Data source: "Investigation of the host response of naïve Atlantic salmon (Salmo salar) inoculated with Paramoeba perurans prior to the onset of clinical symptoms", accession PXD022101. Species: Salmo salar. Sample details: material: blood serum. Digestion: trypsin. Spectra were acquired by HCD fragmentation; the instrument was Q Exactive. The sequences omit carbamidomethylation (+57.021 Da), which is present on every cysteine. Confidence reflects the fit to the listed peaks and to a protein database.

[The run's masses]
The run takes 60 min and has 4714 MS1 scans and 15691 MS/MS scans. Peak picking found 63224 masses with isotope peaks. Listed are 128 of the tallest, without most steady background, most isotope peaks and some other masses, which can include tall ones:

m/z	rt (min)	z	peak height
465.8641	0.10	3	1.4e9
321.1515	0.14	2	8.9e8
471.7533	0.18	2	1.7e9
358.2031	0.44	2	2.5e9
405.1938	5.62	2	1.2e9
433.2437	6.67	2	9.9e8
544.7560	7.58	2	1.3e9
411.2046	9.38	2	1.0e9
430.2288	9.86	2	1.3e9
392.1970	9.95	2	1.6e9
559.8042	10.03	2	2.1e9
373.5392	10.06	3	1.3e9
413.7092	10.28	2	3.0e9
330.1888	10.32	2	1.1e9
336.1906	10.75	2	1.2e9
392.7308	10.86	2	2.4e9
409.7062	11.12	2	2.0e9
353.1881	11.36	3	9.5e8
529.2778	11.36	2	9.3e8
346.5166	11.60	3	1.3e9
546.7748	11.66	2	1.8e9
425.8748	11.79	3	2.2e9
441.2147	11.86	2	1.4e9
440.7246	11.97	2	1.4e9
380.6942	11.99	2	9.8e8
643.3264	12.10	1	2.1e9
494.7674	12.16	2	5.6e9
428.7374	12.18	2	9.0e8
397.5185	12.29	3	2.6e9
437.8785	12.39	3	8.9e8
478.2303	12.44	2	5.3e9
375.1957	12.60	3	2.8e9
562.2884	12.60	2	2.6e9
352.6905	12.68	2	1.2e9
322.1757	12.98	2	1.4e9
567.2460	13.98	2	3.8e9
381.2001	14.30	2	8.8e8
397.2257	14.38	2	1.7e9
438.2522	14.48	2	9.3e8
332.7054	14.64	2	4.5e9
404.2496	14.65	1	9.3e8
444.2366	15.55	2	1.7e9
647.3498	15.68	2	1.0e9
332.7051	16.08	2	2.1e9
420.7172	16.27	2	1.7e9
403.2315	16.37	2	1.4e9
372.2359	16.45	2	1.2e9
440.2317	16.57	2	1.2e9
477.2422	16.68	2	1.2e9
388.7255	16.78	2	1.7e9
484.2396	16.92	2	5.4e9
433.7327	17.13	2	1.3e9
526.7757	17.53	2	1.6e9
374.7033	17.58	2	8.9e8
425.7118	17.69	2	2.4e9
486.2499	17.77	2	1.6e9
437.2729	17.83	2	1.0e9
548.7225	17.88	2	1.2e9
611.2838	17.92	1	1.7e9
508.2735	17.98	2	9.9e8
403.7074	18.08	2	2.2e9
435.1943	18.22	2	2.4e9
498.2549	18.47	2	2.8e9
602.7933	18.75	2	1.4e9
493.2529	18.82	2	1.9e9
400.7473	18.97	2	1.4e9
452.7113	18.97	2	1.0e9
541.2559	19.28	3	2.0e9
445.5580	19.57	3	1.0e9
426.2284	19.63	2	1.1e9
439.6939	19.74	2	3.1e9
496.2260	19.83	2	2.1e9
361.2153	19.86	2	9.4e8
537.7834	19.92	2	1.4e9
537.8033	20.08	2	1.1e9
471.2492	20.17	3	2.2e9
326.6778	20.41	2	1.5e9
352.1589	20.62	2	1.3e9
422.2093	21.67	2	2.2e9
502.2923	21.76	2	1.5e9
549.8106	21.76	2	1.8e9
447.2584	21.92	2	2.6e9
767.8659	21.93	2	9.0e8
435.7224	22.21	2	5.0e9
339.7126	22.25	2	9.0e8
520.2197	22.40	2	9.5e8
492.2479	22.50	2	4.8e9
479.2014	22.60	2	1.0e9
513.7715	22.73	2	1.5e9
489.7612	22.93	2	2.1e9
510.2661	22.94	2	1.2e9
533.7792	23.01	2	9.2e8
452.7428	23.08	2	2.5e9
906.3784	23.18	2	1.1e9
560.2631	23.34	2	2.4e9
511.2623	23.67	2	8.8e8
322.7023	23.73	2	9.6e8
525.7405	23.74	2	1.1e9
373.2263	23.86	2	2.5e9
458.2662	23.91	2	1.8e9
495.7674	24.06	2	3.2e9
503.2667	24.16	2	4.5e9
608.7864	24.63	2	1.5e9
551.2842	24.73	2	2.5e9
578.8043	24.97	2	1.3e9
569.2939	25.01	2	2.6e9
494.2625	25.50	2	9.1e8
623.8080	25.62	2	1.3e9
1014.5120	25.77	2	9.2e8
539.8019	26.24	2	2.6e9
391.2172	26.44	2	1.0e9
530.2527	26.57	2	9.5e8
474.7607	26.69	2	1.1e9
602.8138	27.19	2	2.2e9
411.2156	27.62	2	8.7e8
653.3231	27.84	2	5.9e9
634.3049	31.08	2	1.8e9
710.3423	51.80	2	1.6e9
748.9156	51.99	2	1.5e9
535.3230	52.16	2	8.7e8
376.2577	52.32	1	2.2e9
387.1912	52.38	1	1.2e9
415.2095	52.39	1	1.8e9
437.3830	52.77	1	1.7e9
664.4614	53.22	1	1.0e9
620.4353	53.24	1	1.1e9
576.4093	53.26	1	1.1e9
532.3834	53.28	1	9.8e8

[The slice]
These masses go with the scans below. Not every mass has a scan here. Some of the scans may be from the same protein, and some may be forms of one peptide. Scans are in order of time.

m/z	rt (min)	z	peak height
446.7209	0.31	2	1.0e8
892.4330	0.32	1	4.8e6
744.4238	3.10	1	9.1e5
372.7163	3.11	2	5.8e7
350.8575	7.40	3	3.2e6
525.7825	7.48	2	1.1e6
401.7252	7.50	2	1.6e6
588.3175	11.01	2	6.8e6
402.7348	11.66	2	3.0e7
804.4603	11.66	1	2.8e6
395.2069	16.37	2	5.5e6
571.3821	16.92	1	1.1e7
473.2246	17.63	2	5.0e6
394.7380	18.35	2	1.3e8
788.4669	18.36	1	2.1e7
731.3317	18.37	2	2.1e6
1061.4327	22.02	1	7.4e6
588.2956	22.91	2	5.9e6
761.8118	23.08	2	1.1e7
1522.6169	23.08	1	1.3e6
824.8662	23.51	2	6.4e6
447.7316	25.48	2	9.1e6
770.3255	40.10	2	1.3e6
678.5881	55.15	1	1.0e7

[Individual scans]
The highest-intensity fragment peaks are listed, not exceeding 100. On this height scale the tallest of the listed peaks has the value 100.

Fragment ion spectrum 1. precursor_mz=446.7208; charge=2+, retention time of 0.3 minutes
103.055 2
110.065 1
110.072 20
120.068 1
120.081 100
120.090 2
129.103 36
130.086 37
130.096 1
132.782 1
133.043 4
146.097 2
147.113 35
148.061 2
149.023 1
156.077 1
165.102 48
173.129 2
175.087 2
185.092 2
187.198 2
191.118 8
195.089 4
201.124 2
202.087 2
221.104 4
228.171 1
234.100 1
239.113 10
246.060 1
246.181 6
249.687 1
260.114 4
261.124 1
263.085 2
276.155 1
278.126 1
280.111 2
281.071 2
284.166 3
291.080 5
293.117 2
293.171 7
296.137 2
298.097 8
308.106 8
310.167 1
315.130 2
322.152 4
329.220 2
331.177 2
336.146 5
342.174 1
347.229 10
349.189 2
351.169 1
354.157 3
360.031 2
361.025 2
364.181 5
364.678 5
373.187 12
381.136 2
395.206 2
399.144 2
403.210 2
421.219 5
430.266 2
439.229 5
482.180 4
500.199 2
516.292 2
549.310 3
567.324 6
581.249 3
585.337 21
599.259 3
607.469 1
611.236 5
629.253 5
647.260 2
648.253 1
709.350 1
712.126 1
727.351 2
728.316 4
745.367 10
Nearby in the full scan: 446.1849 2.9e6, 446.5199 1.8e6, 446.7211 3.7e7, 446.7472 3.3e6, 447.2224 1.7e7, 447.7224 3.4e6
Marked peaks: imm. H at 110.07; imm. F at 120.08; y1-H2O at 129.10; y1-NH3 at 130.09; imm. C(cam) at 133.04; y1 at 147.11; int(TV-CO) at 173.13; int(TV) at 201.12; int(HT-H2O) at 221.10; y2-H2O at 228.17; int(HT) at 239.11; y2 at 246.18; a2 at 280.11; y5-H2O^2+ at 284.17; y5^2+ at 293.17; int(CH) at 298.10; b2 at 308.11; b5-H2O^2+ at 315.13; y3-H2O at 329.22; y3 at 347.23; y6-H2O^2+ at 364.18; y6^2+ at 373.19; int(CHT-H2O) at 381.14; int(CHT) at 399.14; y4-H2O at 430.27; int(HTTV) at 439.23; y5-H2O at 567.32; y5 at 585.34; b5-H2O at 629.25; b5 at 647.26; y6-H2O at 727.35; b6-H2O at 728.32; y6 at 745.37
Best candidate: FCHTTVK
Reliability: 0.99

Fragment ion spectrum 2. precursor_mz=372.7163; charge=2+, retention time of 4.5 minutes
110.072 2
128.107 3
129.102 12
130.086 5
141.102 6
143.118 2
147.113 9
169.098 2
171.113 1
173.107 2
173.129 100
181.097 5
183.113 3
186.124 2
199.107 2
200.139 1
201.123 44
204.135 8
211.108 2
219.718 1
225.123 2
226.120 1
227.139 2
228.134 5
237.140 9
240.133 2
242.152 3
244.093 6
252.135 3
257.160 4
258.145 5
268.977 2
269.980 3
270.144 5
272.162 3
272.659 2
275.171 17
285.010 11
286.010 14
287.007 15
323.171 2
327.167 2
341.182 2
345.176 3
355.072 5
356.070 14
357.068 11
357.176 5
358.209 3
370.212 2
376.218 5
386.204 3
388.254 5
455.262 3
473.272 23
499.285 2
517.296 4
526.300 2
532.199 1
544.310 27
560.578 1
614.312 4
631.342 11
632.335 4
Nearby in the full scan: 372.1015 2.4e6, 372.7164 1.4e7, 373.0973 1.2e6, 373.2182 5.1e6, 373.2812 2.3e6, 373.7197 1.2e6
Marked peaks: y1-H2O at 129.10; y1-NH3 at 130.09; int(AP-CO) at 141.10; y1 at 147.11; int(AP) at 169.10; int(PT-CO) at 171.11; a2 at 173.13; int(PT-H2O) at 181.10; b2-H2O at 183.11; y2-H2O at 186.12; int(PT) at 199.11; b2 at 201.12; y2 at 204.14; y5-H2O^2+ at 228.13; y5^2+ at 237.14; int(APT-H2O) at 252.14; y3-H2O at 257.16; y3-NH3 at 258.15; int(APT) at 270.14; b3 at 272.16; y6^2+ at 272.66; y3 at 275.17; int(PTAG) at 327.17; int(APTA) at 341.18; y4-H2O at 358.21; y4 at 376.22; y5-H2O at 455.26; y5 at 473.27; y6-H2O at 526.30; y6 at 544.31
Best candidate: SLAPTAGK
Reliability: 0.99

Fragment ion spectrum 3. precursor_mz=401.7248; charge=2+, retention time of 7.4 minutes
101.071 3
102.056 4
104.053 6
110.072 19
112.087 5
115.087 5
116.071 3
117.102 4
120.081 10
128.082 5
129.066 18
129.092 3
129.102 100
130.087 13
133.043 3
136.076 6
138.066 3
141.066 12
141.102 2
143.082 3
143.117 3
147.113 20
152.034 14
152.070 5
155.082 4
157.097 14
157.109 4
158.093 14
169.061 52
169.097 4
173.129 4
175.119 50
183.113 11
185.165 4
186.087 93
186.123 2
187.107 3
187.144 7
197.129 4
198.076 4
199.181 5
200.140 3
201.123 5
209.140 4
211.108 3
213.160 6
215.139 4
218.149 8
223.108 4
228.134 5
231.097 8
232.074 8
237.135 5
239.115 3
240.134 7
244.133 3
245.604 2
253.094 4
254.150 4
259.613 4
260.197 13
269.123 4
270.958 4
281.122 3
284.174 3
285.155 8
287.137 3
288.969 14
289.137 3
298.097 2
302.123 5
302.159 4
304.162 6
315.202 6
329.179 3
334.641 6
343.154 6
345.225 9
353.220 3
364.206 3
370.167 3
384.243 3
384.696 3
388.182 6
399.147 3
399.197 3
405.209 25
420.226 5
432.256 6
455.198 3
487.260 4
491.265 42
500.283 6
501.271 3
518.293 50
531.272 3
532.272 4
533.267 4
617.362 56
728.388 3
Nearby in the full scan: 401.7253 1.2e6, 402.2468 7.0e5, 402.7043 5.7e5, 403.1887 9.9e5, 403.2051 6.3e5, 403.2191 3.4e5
Marked peaks: imm. Q at 101.07; imm. E at 102.06; imm. R-NH3 at 112.09; y1-H2O at 157.11; a2 at 158.09; b2-NH3 at 169.06; y1 at 175.12; b2 at 186.09; b3 at 285.16; y2-NH3 at 287.14; y2 at 304.16; y6-H2O^2+ at 364.21; y3-NH3 at 388.18; y3 at 405.21; y4-H2O at 500.28; y4-NH3 at 501.27; y4 at 518.29; y5 at 617.36; y6-NH3 at 728.39
Best candidate: GQVLTER
Reliability: 0.85

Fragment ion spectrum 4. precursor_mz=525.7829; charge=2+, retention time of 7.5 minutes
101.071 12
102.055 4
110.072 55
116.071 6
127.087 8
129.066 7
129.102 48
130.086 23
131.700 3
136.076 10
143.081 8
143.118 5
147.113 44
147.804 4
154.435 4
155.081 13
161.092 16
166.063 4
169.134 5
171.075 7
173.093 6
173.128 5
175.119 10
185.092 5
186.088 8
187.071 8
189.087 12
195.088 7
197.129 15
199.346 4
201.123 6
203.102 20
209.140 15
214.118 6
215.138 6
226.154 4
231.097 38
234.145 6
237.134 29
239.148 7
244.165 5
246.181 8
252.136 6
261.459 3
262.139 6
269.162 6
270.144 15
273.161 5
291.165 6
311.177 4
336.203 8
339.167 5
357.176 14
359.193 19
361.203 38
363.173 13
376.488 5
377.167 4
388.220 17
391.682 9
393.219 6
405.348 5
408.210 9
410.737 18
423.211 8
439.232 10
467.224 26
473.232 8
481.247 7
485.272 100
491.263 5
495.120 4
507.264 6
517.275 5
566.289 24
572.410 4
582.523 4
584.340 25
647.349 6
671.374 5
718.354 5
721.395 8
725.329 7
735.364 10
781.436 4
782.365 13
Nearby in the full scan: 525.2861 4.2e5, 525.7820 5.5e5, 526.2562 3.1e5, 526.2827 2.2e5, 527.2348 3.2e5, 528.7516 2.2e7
Marked peaks: imm. E at 102.06; imm. H at 110.07; int(PG-CO) at 127.09; y1-H2O at 129.10; y1-NH3 at 130.09; y1 at 147.11; int(PG) at 155.08; int(VP-CO) at 169.13; int(VP) at 197.13; a2 at 203.10; int(VH-CO) at 209.14; b2 at 231.10; y2 at 234.15; int(VH) at 237.13; int(PPG) at 252.14; y3 at 291.17; int(VHV) at 336.20; int(PPGS) at 339.17; y7^2+ at 361.20; y4 at 388.22; y8^2+ at 410.74; a4 at 439.23; b4 at 467.22; y5 at 485.27; b5 at 566.29; y6 at 584.34; y7 at 721.40
Best candidate: TEVHVPPGSK
Reliability: 0.99

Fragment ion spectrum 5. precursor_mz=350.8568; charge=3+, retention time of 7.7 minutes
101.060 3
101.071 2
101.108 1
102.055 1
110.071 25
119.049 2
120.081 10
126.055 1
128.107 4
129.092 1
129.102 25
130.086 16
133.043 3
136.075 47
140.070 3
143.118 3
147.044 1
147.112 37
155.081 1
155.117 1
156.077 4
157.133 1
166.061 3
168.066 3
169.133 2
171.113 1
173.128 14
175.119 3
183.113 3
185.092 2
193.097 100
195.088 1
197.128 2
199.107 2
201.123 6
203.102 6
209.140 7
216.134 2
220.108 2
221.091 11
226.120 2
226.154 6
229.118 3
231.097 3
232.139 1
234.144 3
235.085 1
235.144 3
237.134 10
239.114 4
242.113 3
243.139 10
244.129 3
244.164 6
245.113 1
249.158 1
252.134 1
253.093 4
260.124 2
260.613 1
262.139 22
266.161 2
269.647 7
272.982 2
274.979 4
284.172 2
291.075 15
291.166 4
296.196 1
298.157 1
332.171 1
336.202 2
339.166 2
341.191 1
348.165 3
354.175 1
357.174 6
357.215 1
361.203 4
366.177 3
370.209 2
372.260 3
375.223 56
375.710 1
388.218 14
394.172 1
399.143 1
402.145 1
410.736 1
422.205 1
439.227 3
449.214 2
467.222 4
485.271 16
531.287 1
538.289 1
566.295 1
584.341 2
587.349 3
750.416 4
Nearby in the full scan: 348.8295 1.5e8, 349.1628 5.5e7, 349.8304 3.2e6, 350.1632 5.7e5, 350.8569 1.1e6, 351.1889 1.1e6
The same neutral mass as scan 4, at another charge and at about the same time. Shared peaks include that scan's y1, y2, y3, y4, y5, y6, y7^2+ and y8^2+.
Marked peaks: imm. K at 101.11; imm. E at 102.06; imm. H at 110.07; y1-H2O at 129.10; y1-NH3 at 130.09; y1 at 147.11; a2 at 203.10; y2-H2O at 216.13; b2 at 231.10; y2 at 234.14; int(PGS) at 242.11; y5^2+ at 243.14; int(PPG) at 252.13; y3 at 291.17; int(VHV) at 336.20; int(PPGS) at 339.17; int(EVH-H2O) at 348.17; y7^2+ at 361.20; int(EVH) at 366.18; y4-H2O at 370.21; y4 at 388.22; y8^2+ at 410.74; a4 at 439.23; b4-H2O at 449.21; b4 at 467.22; y5 at 485.27; b5 at 566.30; y6 at 584.34
Best candidate: TEVHVPPGSK
Reliability: 0.99

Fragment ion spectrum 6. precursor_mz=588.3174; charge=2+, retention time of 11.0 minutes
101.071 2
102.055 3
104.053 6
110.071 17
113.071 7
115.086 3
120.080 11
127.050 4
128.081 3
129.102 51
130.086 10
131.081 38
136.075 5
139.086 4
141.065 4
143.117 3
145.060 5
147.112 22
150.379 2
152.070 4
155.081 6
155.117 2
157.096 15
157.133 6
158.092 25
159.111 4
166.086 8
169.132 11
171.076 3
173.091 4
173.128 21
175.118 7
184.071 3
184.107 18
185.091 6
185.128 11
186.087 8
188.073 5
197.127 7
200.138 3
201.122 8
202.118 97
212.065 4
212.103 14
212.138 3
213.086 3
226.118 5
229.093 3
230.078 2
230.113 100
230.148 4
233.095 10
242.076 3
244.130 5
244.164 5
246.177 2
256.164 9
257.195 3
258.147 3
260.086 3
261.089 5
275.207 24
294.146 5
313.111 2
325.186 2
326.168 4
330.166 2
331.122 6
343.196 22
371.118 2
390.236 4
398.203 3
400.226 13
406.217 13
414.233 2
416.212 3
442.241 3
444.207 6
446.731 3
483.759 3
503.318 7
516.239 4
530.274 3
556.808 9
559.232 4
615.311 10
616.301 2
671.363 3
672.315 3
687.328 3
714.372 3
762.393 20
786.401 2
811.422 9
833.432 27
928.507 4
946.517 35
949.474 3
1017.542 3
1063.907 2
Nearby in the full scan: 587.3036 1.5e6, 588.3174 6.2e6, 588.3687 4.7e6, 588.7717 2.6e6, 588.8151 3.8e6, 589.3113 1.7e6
Marked peaks: y1-H2O at 129.10; y1-NH3 at 130.09; a2 at 131.08; b2-H2O at 141.07; y1 at 147.11; int(TA-H2O) at 155.08; int(AL-CO) at 157.13; int(TA) at 173.09; int(AL) at 185.13; a3 at 202.12; b3-H2O at 212.10; int(DN) at 230.08; b3 at 230.11; y2 at 246.18; b4-H2O at 325.19; b4 at 343.20; y7-H2O at 714.37; y8 at 833.43; y9-H2O at 928.51; y9 at 946.52
Best candidate: TGALTASDNVVK
Reliability: 0.75

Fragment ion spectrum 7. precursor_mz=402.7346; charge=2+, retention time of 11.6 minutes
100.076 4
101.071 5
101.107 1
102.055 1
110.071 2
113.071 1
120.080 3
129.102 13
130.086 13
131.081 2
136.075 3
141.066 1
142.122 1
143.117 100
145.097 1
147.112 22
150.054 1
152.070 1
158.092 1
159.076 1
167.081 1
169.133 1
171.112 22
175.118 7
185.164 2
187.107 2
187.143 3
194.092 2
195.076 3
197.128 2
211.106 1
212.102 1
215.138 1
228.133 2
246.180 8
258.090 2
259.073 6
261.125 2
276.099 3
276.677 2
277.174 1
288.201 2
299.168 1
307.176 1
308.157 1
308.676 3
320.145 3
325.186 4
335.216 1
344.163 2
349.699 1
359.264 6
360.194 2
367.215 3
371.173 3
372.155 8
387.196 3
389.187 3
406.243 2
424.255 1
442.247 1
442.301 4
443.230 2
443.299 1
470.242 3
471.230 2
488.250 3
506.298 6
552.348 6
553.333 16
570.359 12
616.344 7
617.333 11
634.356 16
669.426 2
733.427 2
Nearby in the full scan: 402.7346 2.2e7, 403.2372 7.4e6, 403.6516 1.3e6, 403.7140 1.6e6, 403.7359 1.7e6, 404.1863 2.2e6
Marked peaks: imm. Q at 101.07; imm. K at 101.11; y1-H2O at 129.10; y1-NH3 at 130.09; a2 at 143.12; y1 at 147.11; b2 at 171.11; int(VQ) at 228.13; y2 at 246.18; int(M[Oxidation]L) at 261.13; int(QM[Oxidation]) at 276.10; b3 at 299.17; y6-CH4SO^2+ at 335.22; y3 at 359.26; int(M[Oxidation]LV) at 360.19; y6^2+ at 367.22; int(QM[Oxidation]L) at 389.19; y4-CH4SO at 442.30; int(VQM[Oxidation]L) at 488.25; y4 at 506.30; y5-CH4SO at 570.36; y5-NH3 at 617.33; y5 at 634.36; y6-CH4SO at 669.43; y6 at 733.43
Best candidate: AVQM[Oxidation]LVK
Reliability: 0.99

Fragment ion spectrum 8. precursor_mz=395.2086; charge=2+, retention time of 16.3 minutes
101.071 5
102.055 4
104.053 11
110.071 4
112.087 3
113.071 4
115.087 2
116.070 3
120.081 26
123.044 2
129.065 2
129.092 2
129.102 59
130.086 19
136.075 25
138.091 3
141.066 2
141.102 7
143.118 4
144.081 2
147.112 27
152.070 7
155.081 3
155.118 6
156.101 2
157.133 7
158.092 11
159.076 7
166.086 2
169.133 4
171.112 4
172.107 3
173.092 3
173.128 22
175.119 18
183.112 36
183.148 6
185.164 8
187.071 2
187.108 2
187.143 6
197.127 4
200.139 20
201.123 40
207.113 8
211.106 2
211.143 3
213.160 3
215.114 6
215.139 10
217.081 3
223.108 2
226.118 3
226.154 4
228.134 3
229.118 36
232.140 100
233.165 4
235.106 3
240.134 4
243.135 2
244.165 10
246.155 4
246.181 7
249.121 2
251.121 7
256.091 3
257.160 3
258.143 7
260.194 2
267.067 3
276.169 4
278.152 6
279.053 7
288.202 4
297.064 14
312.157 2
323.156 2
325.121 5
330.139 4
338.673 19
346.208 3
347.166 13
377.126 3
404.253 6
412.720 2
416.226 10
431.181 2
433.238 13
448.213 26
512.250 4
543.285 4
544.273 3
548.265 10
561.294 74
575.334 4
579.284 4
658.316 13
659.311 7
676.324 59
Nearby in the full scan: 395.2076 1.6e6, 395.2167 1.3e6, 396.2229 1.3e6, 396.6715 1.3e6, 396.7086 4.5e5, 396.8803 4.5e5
Marked peaks: imm. R-NH3 at 112.09; y1-NH3 at 158.09; y1 at 175.12; int(LT-CO) at 187.14; int(LT-H2O) at 197.13; a2 at 201.12; b2-H2O at 211.11; y2-NH3 at 215.11; int(LT) at 215.14; int(TD) at 217.08; b2 at 229.12; y2 at 232.14; y3-NH3 at 330.14; y3 at 347.17; y4 at 448.21; y5-H2O at 543.29; y5-NH3 at 544.27; y5 at 561.29; y6-H2O at 658.32; y6 at 676.32
Best candidate: IDLTDGR
Reliability: 0.99

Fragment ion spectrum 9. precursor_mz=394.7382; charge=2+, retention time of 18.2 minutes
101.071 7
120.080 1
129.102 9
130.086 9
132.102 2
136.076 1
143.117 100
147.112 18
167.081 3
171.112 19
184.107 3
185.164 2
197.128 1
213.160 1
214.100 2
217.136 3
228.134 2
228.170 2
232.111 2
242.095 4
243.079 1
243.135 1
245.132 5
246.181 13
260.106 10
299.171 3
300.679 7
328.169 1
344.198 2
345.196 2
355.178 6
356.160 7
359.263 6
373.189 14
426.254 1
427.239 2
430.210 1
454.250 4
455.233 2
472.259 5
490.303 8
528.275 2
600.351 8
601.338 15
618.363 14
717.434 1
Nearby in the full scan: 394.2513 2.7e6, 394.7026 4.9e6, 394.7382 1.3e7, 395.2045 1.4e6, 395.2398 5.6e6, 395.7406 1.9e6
Against scan 7, this peptide measures about 15.99 Da lighter. Recurring here: scan 7's b2, b3, y1, y2 and y3. Moved by the same mass: that scan's y4 to 490.30, y5 to 618.36, y6 to 717.43.
Marked peaks: imm. Q at 101.07; y1-H2O at 129.10; y1-NH3 at 130.09; a2 at 143.12; y1 at 147.11; b2 at 171.11; int(LV-CO) at 185.16; int(LV) at 213.16; int(ML-CO) at 217.14; int(VQ) at 228.13; y2-H2O at 228.17; int(QM-CO) at 232.11; int(ML) at 245.13; y2 at 246.18; int(QM) at 260.11; b3 at 299.17; int(MLV) at 344.20; y3 at 359.26; int(QML) at 373.19; b4 at 430.21; int(VQML) at 472.26; y4 at 490.30; y5-NH3 at 601.34; y5 at 618.36; y6 at 717.43
Best candidate: AVQMLVK
Reliability: 0.99

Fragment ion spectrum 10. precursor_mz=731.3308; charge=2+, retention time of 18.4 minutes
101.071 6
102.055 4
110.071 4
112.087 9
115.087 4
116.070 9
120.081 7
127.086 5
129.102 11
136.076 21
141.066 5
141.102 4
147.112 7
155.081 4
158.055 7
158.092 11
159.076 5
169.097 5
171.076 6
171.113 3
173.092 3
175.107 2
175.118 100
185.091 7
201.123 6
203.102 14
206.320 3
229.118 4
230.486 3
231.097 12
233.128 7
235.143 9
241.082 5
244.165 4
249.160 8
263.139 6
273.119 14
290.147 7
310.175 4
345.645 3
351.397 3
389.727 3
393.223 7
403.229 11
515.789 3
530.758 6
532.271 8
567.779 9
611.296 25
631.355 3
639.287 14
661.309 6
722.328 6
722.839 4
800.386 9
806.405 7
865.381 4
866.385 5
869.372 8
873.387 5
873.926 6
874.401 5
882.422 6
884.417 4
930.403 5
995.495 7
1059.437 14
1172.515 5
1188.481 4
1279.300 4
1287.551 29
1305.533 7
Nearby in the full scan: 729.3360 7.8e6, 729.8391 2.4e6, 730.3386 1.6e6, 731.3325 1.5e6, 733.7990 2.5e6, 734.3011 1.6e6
Marked peaks: imm. Q at 101.07; imm. E at 102.06; imm. R-NH3 at 112.09; int(GP-CO) at 127.09; imm. Y at 136.08; int(GP) at 155.08; y1-NH3 at 158.09; y1 at 175.12; int(ID-CO) at 201.12; int(ID) at 229.12; b2 at 241.08; y2-NH3 at 273.12; y2 at 290.15; y3 at 403.23; y8-NH3^2+ at 530.76; y4 at 532.27; y9^2+ at 567.78; y10^2+ at 611.30; y5 at 661.31; parent-H2O^2+ at 722.33; y6-NH3 at 800.39; b8 at 930.40; b9 at 1059.44; b10 at 1172.52; b11 at 1287.55
Best candidate: [Gln->pyro-Glu]-QESGPYREEIDR
Reliability: 0.99

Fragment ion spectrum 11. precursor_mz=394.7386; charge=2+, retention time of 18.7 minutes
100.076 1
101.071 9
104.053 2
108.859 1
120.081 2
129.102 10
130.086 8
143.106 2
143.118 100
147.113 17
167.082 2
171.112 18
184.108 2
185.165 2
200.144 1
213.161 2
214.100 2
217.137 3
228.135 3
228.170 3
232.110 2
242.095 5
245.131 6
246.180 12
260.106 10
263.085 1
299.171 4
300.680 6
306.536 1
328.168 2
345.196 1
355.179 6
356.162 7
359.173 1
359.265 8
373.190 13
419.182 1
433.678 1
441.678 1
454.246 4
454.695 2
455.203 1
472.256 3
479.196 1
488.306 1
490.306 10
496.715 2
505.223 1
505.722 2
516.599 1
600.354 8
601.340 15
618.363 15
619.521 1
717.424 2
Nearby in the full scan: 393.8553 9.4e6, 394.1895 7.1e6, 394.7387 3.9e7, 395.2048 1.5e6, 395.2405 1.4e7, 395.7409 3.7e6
The same precursor as scan 9. Shared peaks include that scan's b2, b3, y1, y2, y3, y4, y5 and y6.
Marked peaks: imm. Q at 101.07; imm. M at 104.05; y1-H2O at 129.10; y1-NH3 at 130.09; a2 at 143.12; y1 at 147.11; b2 at 171.11; int(LV-CO) at 185.17; int(LV) at 213.16; int(ML-CO) at 217.14; int(VQ) at 228.14; y2-H2O at 228.17; int(QM-CO) at 232.11; int(ML) at 245.13; y2 at 246.18; int(QM) at 260.11; b3 at 299.17; int(VQM) at 359.17; y3 at 359.27; int(QML) at 373.19; int(VQML) at 472.26; y4 at 490.31; y5-NH3 at 601.34; y5 at 618.36; y6 at 717.42
Best candidate: AVQMLVK
Reliability: 0.99

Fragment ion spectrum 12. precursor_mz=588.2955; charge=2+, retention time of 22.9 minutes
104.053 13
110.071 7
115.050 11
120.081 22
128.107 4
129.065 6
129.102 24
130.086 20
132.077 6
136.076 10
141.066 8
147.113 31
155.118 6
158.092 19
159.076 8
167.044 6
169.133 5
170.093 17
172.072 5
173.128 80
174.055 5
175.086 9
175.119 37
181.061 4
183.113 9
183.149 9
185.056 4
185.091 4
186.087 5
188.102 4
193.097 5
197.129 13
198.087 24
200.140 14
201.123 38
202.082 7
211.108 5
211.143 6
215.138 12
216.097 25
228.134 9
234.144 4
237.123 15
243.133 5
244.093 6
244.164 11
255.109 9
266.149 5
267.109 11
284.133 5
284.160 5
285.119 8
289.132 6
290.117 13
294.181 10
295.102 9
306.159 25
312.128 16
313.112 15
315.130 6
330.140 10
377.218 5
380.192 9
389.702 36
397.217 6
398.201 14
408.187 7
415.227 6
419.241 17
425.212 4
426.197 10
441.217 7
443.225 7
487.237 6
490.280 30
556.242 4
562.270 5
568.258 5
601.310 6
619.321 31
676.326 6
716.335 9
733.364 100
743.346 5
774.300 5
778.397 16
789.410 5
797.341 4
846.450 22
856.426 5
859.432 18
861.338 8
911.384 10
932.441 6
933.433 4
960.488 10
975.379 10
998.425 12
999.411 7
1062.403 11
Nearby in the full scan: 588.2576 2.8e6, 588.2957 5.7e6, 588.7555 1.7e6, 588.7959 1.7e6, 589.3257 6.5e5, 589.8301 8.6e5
Marked peaks: imm. M at 104.05; b2 at 115.05; y1-NH3 at 158.09; y1 at 175.12; a3 at 188.10; b3-H2O at 198.09; b3 at 216.10; y2-NH3 at 289.13; y2 at 306.16; b4-H2O at 312.13; b4-NH3 at 313.11; int(NEA) at 315.13; b4 at 330.14; a5 at 415.23; y3 at 419.24; b5-H2O at 425.21; b5-NH3 at 426.20; b5 at 443.23; y4 at 490.28; y5-H2O at 601.31; y5 at 619.32; y6-NH3 at 716.34; y6 at 733.36; y7 at 846.45; y8 at 960.49
Best candidate: GGTNINEALMR
Reliability: 0.99

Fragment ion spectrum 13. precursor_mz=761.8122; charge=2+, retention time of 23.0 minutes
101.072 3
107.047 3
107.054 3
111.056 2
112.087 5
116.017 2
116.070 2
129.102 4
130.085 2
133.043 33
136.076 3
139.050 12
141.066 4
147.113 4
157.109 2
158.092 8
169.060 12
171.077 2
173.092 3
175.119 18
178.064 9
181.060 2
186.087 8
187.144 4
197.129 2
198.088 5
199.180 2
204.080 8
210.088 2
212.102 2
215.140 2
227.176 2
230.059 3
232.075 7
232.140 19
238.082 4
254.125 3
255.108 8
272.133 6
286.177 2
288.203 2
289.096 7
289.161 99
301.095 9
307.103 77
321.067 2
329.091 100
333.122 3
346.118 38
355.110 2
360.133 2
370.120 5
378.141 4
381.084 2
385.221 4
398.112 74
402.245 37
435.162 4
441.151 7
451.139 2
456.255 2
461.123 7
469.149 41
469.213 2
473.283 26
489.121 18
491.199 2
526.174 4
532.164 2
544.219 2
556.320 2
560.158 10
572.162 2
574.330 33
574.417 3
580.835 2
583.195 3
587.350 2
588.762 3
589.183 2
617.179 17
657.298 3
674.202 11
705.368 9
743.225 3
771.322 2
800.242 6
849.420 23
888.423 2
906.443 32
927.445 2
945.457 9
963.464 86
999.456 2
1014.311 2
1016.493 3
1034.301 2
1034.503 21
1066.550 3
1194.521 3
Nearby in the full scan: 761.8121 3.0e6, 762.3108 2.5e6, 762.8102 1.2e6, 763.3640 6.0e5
Marked peaks: imm. Q at 101.07; imm. R-NH3 at 112.09; imm. C(cam) at 133.04; a2 at 141.07; y1-H2O at 157.11; y1-NH3 at 158.09; b2 at 169.06; int(TA) at 173.09; y1 at 175.12; int(AGG) at 186.09; int(CA-CO) at 204.08; int(CA) at 232.08; y2 at 232.14; y3-NH3 at 272.13; int(TAL) at 286.18; int(CAG) at 289.10; y3 at 289.16; a3 at 301.10; int(CC) at 321.07; b3 at 329.09; int(GSGM) at 333.12; int(CAGG) at 346.12; y4-NH3 at 385.22; y4 at 402.25; y5-NH3 at 456.26; a4 at 461.12; y5 at 473.28; b4 at 489.12; a5 at 532.16; y6-H2O at 556.32; b5 at 560.16; y6 at 574.33; y13-H2O^2+ at 588.76; a6 at 589.18; b6 at 617.18; b7 at 674.20; y7 at 705.37; b8-H2O at 743.23; b9-H2O at 800.24; y9 at 849.42; y10 at 906.44; y11-H2O at 945.46; y11 at 963.46; y12-H2O at 1016.49; y12 at 1034.50
Best candidate: [Gln->pyro-Glu]-QGCCAGGSGMTALGGR
Reliability: 0.99

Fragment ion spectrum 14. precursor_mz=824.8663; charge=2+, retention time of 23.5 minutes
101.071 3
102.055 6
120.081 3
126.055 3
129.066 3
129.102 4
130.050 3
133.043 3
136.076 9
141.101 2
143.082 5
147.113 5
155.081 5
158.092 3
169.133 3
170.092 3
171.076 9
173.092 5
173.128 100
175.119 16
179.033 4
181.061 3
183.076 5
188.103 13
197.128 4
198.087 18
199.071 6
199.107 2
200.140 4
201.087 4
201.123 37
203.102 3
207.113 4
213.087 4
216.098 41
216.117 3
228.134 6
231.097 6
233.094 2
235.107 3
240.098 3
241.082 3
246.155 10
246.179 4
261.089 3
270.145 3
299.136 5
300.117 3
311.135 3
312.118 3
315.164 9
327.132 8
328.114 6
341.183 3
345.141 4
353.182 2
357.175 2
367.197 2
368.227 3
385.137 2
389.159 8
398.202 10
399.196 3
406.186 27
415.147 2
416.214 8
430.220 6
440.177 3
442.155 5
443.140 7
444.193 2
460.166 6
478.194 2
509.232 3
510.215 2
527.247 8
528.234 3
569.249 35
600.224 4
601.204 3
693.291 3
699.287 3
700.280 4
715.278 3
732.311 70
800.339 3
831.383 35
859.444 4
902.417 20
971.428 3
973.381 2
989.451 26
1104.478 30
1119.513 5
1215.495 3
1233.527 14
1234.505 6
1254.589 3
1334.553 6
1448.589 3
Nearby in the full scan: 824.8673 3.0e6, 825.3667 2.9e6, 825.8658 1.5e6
Marked peaks: imm. E at 102.06; imm. C(cam) at 133.04; imm. Y at 136.08; y1-NH3 at 158.09; a2 at 173.13; y1 at 175.12; int(NT-CO) at 188.10; int(NT-H2O) at 198.09; int(LN-CO) at 200.14; b2 at 201.12; int(TE-CO) at 203.10; int(TE-H2O) at 213.09; int(NT) at 216.10; int(LN) at 228.13; int(TE) at 231.10; y2 at 246.16; b3 at 315.16; int(YY) at 327.13; int(NTE) at 345.14; y3-NH3 at 389.16; b4-H2O at 398.20; y3 at 406.19; b4 at 416.21; int(NTED) at 460.17; b5-H2O at 527.25; b5-NH3 at 528.23; y4 at 569.25; y5-NH3 at 715.28; y5 at 732.31; b8-H2O at 800.34; y6 at 831.38; y7 at 902.42; y8 at 989.45; y9 at 1104.48; y10 at 1233.53; y11 at 1334.55
Best candidate: SLNTEDSAVYYCAR
Reliability: 0.75

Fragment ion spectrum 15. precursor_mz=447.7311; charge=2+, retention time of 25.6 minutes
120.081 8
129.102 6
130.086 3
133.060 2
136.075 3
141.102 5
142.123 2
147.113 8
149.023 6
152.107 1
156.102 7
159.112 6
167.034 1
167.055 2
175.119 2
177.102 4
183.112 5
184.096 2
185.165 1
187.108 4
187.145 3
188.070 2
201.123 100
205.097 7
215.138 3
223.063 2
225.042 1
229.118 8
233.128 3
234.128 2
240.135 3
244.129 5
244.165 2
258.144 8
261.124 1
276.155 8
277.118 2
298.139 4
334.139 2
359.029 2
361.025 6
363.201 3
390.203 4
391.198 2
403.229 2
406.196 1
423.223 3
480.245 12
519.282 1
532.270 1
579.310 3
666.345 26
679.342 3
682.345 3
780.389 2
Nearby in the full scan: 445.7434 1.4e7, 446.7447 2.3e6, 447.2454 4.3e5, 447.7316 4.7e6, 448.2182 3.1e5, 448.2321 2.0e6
Marked peaks: imm. F at 120.08; y1-H2O at 129.10; y1-NH3 at 130.09; y1 at 147.11; int(SV-CO) at 159.11; int(GF-CO) at 177.10; int(SV) at 187.11; a2 at 201.12; int(GF) at 205.10; b2 at 229.12; int(SVG) at 244.13; y2-H2O at 258.14; y2 at 276.16; int(FE) at 277.12; b3-H2O at 298.14; int(GFE) at 334.14; int(SVGF) at 391.20; y3-NH3 at 406.20; y3 at 423.22; y4 at 480.25; y5 at 579.31; y6 at 666.35
Best candidate: DISVGFEK
Reliability: 0.99
Likely interfering peptide: LTFEVER, charge 2, m/z 447.24; its peaks: y1 at 175.12; b2 at 215.14; y3 at 403.23; y4 at 532.27; y5 at 679.34; y6 at 780.39

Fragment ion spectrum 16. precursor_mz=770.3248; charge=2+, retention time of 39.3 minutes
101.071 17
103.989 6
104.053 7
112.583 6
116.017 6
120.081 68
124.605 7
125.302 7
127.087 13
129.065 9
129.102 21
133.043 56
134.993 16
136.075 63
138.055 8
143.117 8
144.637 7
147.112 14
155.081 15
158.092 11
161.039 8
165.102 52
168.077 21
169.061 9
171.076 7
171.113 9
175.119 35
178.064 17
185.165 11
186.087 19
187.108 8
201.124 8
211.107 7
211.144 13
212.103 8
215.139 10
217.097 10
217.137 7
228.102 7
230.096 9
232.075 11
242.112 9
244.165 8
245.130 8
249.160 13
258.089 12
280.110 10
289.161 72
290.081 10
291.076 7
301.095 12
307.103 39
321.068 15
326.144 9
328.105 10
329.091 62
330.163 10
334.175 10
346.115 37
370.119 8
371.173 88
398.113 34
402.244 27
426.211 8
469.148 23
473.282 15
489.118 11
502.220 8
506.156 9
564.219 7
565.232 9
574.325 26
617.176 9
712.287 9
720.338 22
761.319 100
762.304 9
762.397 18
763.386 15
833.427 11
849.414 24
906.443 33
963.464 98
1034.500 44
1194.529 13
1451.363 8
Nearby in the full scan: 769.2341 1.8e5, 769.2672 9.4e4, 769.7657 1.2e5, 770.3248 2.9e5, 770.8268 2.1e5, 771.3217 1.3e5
Against scan 13, the neutral mass is about 17.03 Da heavier. The peaks in common include scan 13's y3, y4, y5, y6, y9, y10, y11 and y12. Moved by the same mass: that scan's b2 to 186.09, b3 to 346.12, b4 to 506.16.
Marked peaks: a1 at 101.07; imm. M at 104.05; int(AG) at 129.07; imm. C(cam) at 133.04; int(LG-CO) at 143.12; a2 at 158.09; b2-H2O at 168.08; b2-NH3 at 169.06; int(LG) at 171.11; y1 at 175.12; b2 at 186.09; int(CA) at 232.08; y3 at 289.16; int(CC) at 321.07; b3-H2O at 328.11; b3-NH3 at 329.09; b3 at 346.12; y4 at 402.24; y5 at 473.28; b4-NH3 at 489.12; b4 at 506.16; y6 at 574.33; b6-NH3 at 617.18; parent-H2O^2+ at 761.32; y8 at 762.40; y9 at 849.41; y10 at 906.44; y11 at 963.46; y12 at 1034.50; y13 at 1194.53
Best candidate: QGCCAGGSGMTALGGR
Reliability: 0.99

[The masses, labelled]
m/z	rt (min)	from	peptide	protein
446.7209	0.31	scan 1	FCHTTVK	Inter-alpha-trypsin inhibitor heavy chain H2 (A0A1S3N022)
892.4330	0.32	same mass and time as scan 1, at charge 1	FCHTTVK	Inter-alpha-trypsin inhibitor heavy chain H2 (A0A1S3N022)
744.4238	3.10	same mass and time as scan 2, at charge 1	SLAPTAGK	Inter-alpha-trypsin inhibitor heavy chain H2 (A0A1S3N022)
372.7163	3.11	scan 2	SLAPTAGK	Inter-alpha-trypsin inhibitor heavy chain H2 (A0A1S3N022)
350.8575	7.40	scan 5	TEVHVPPGSK	Inter-alpha-trypsin inhibitor heavy chain H2 (A0A1S3N022)
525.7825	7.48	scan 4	TEVHVPPGSK	Inter-alpha-trypsin inhibitor heavy chain H2 (A0A1S3N022)
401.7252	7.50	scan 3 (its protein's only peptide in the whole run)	GQVLTER	masp2 (rests on one peptide)
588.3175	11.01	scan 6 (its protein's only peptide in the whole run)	TGALTASDNVVK (uncertain)	luzp1, if the peptide is right (rests on one peptide)
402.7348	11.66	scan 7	AVQM[Oxidation]LVK	Inter-alpha-trypsin inhibitor heavy chain H2 (A0A1S3N022)
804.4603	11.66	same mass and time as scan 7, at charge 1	AVQM[Oxidation]LVK	Inter-alpha-trypsin inhibitor heavy chain H2 (A0A1S3N022)
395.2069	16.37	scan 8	IDLTDGR	Inter-alpha-trypsin inhibitor heavy chain H2 (A0A1S3N022)
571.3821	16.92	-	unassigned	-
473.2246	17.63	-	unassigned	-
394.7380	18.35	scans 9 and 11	AVQMLVK	Inter-alpha-trypsin inhibitor heavy chain H2 (A0A1S3N022)
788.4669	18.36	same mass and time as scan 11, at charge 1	AVQMLVK	Inter-alpha-trypsin inhibitor heavy chain H2 (A0A1S3N022)
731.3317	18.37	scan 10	[Gln->pyro-Glu]-QESGPYREEIDR	vtnb
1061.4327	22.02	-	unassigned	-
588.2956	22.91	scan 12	GGTNINEALMR	Inter-alpha-trypsin inhibitor heavy chain H2 (A0A1S3N022)
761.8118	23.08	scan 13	[Gln->pyro-Glu]-QGCCAGGSGMTALGGR	Inter-alpha-trypsin inhibitor heavy chain H2 (A0A1S3N022)
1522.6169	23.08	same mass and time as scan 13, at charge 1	[Gln->pyro-Glu]-QGCCAGGSGMTALGGR	Inter-alpha-trypsin inhibitor heavy chain H2 (A0A1S3N022)
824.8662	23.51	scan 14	SLNTEDSAVYYCAR (uncertain)	-
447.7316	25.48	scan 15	DISVGFEK	vtnb
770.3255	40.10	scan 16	QGCCAGGSGMTALGGR	Inter-alpha-trypsin inhibitor heavy chain H2 (A0A1S3N022)
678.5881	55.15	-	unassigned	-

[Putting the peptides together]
- Scans 1, 2, 4, 5, 7, 8, 9, 11, 12, 13 and 16: 7 peptides of Inter-alpha-trypsin inhibitor heavy chain H2 (LOC106576198, A0A1S3N022). These scans cover residues 76-82, 158-167, 375-392, 588-595, 640-655 and 772-778 of its 939 residues.
- Scans 10 and 15: 2 peptides of Vitronectin b isoform X1 (vtnb, A0ABM3EP01). These scans cover residues 215-222 and 449-460 of its 469 residues.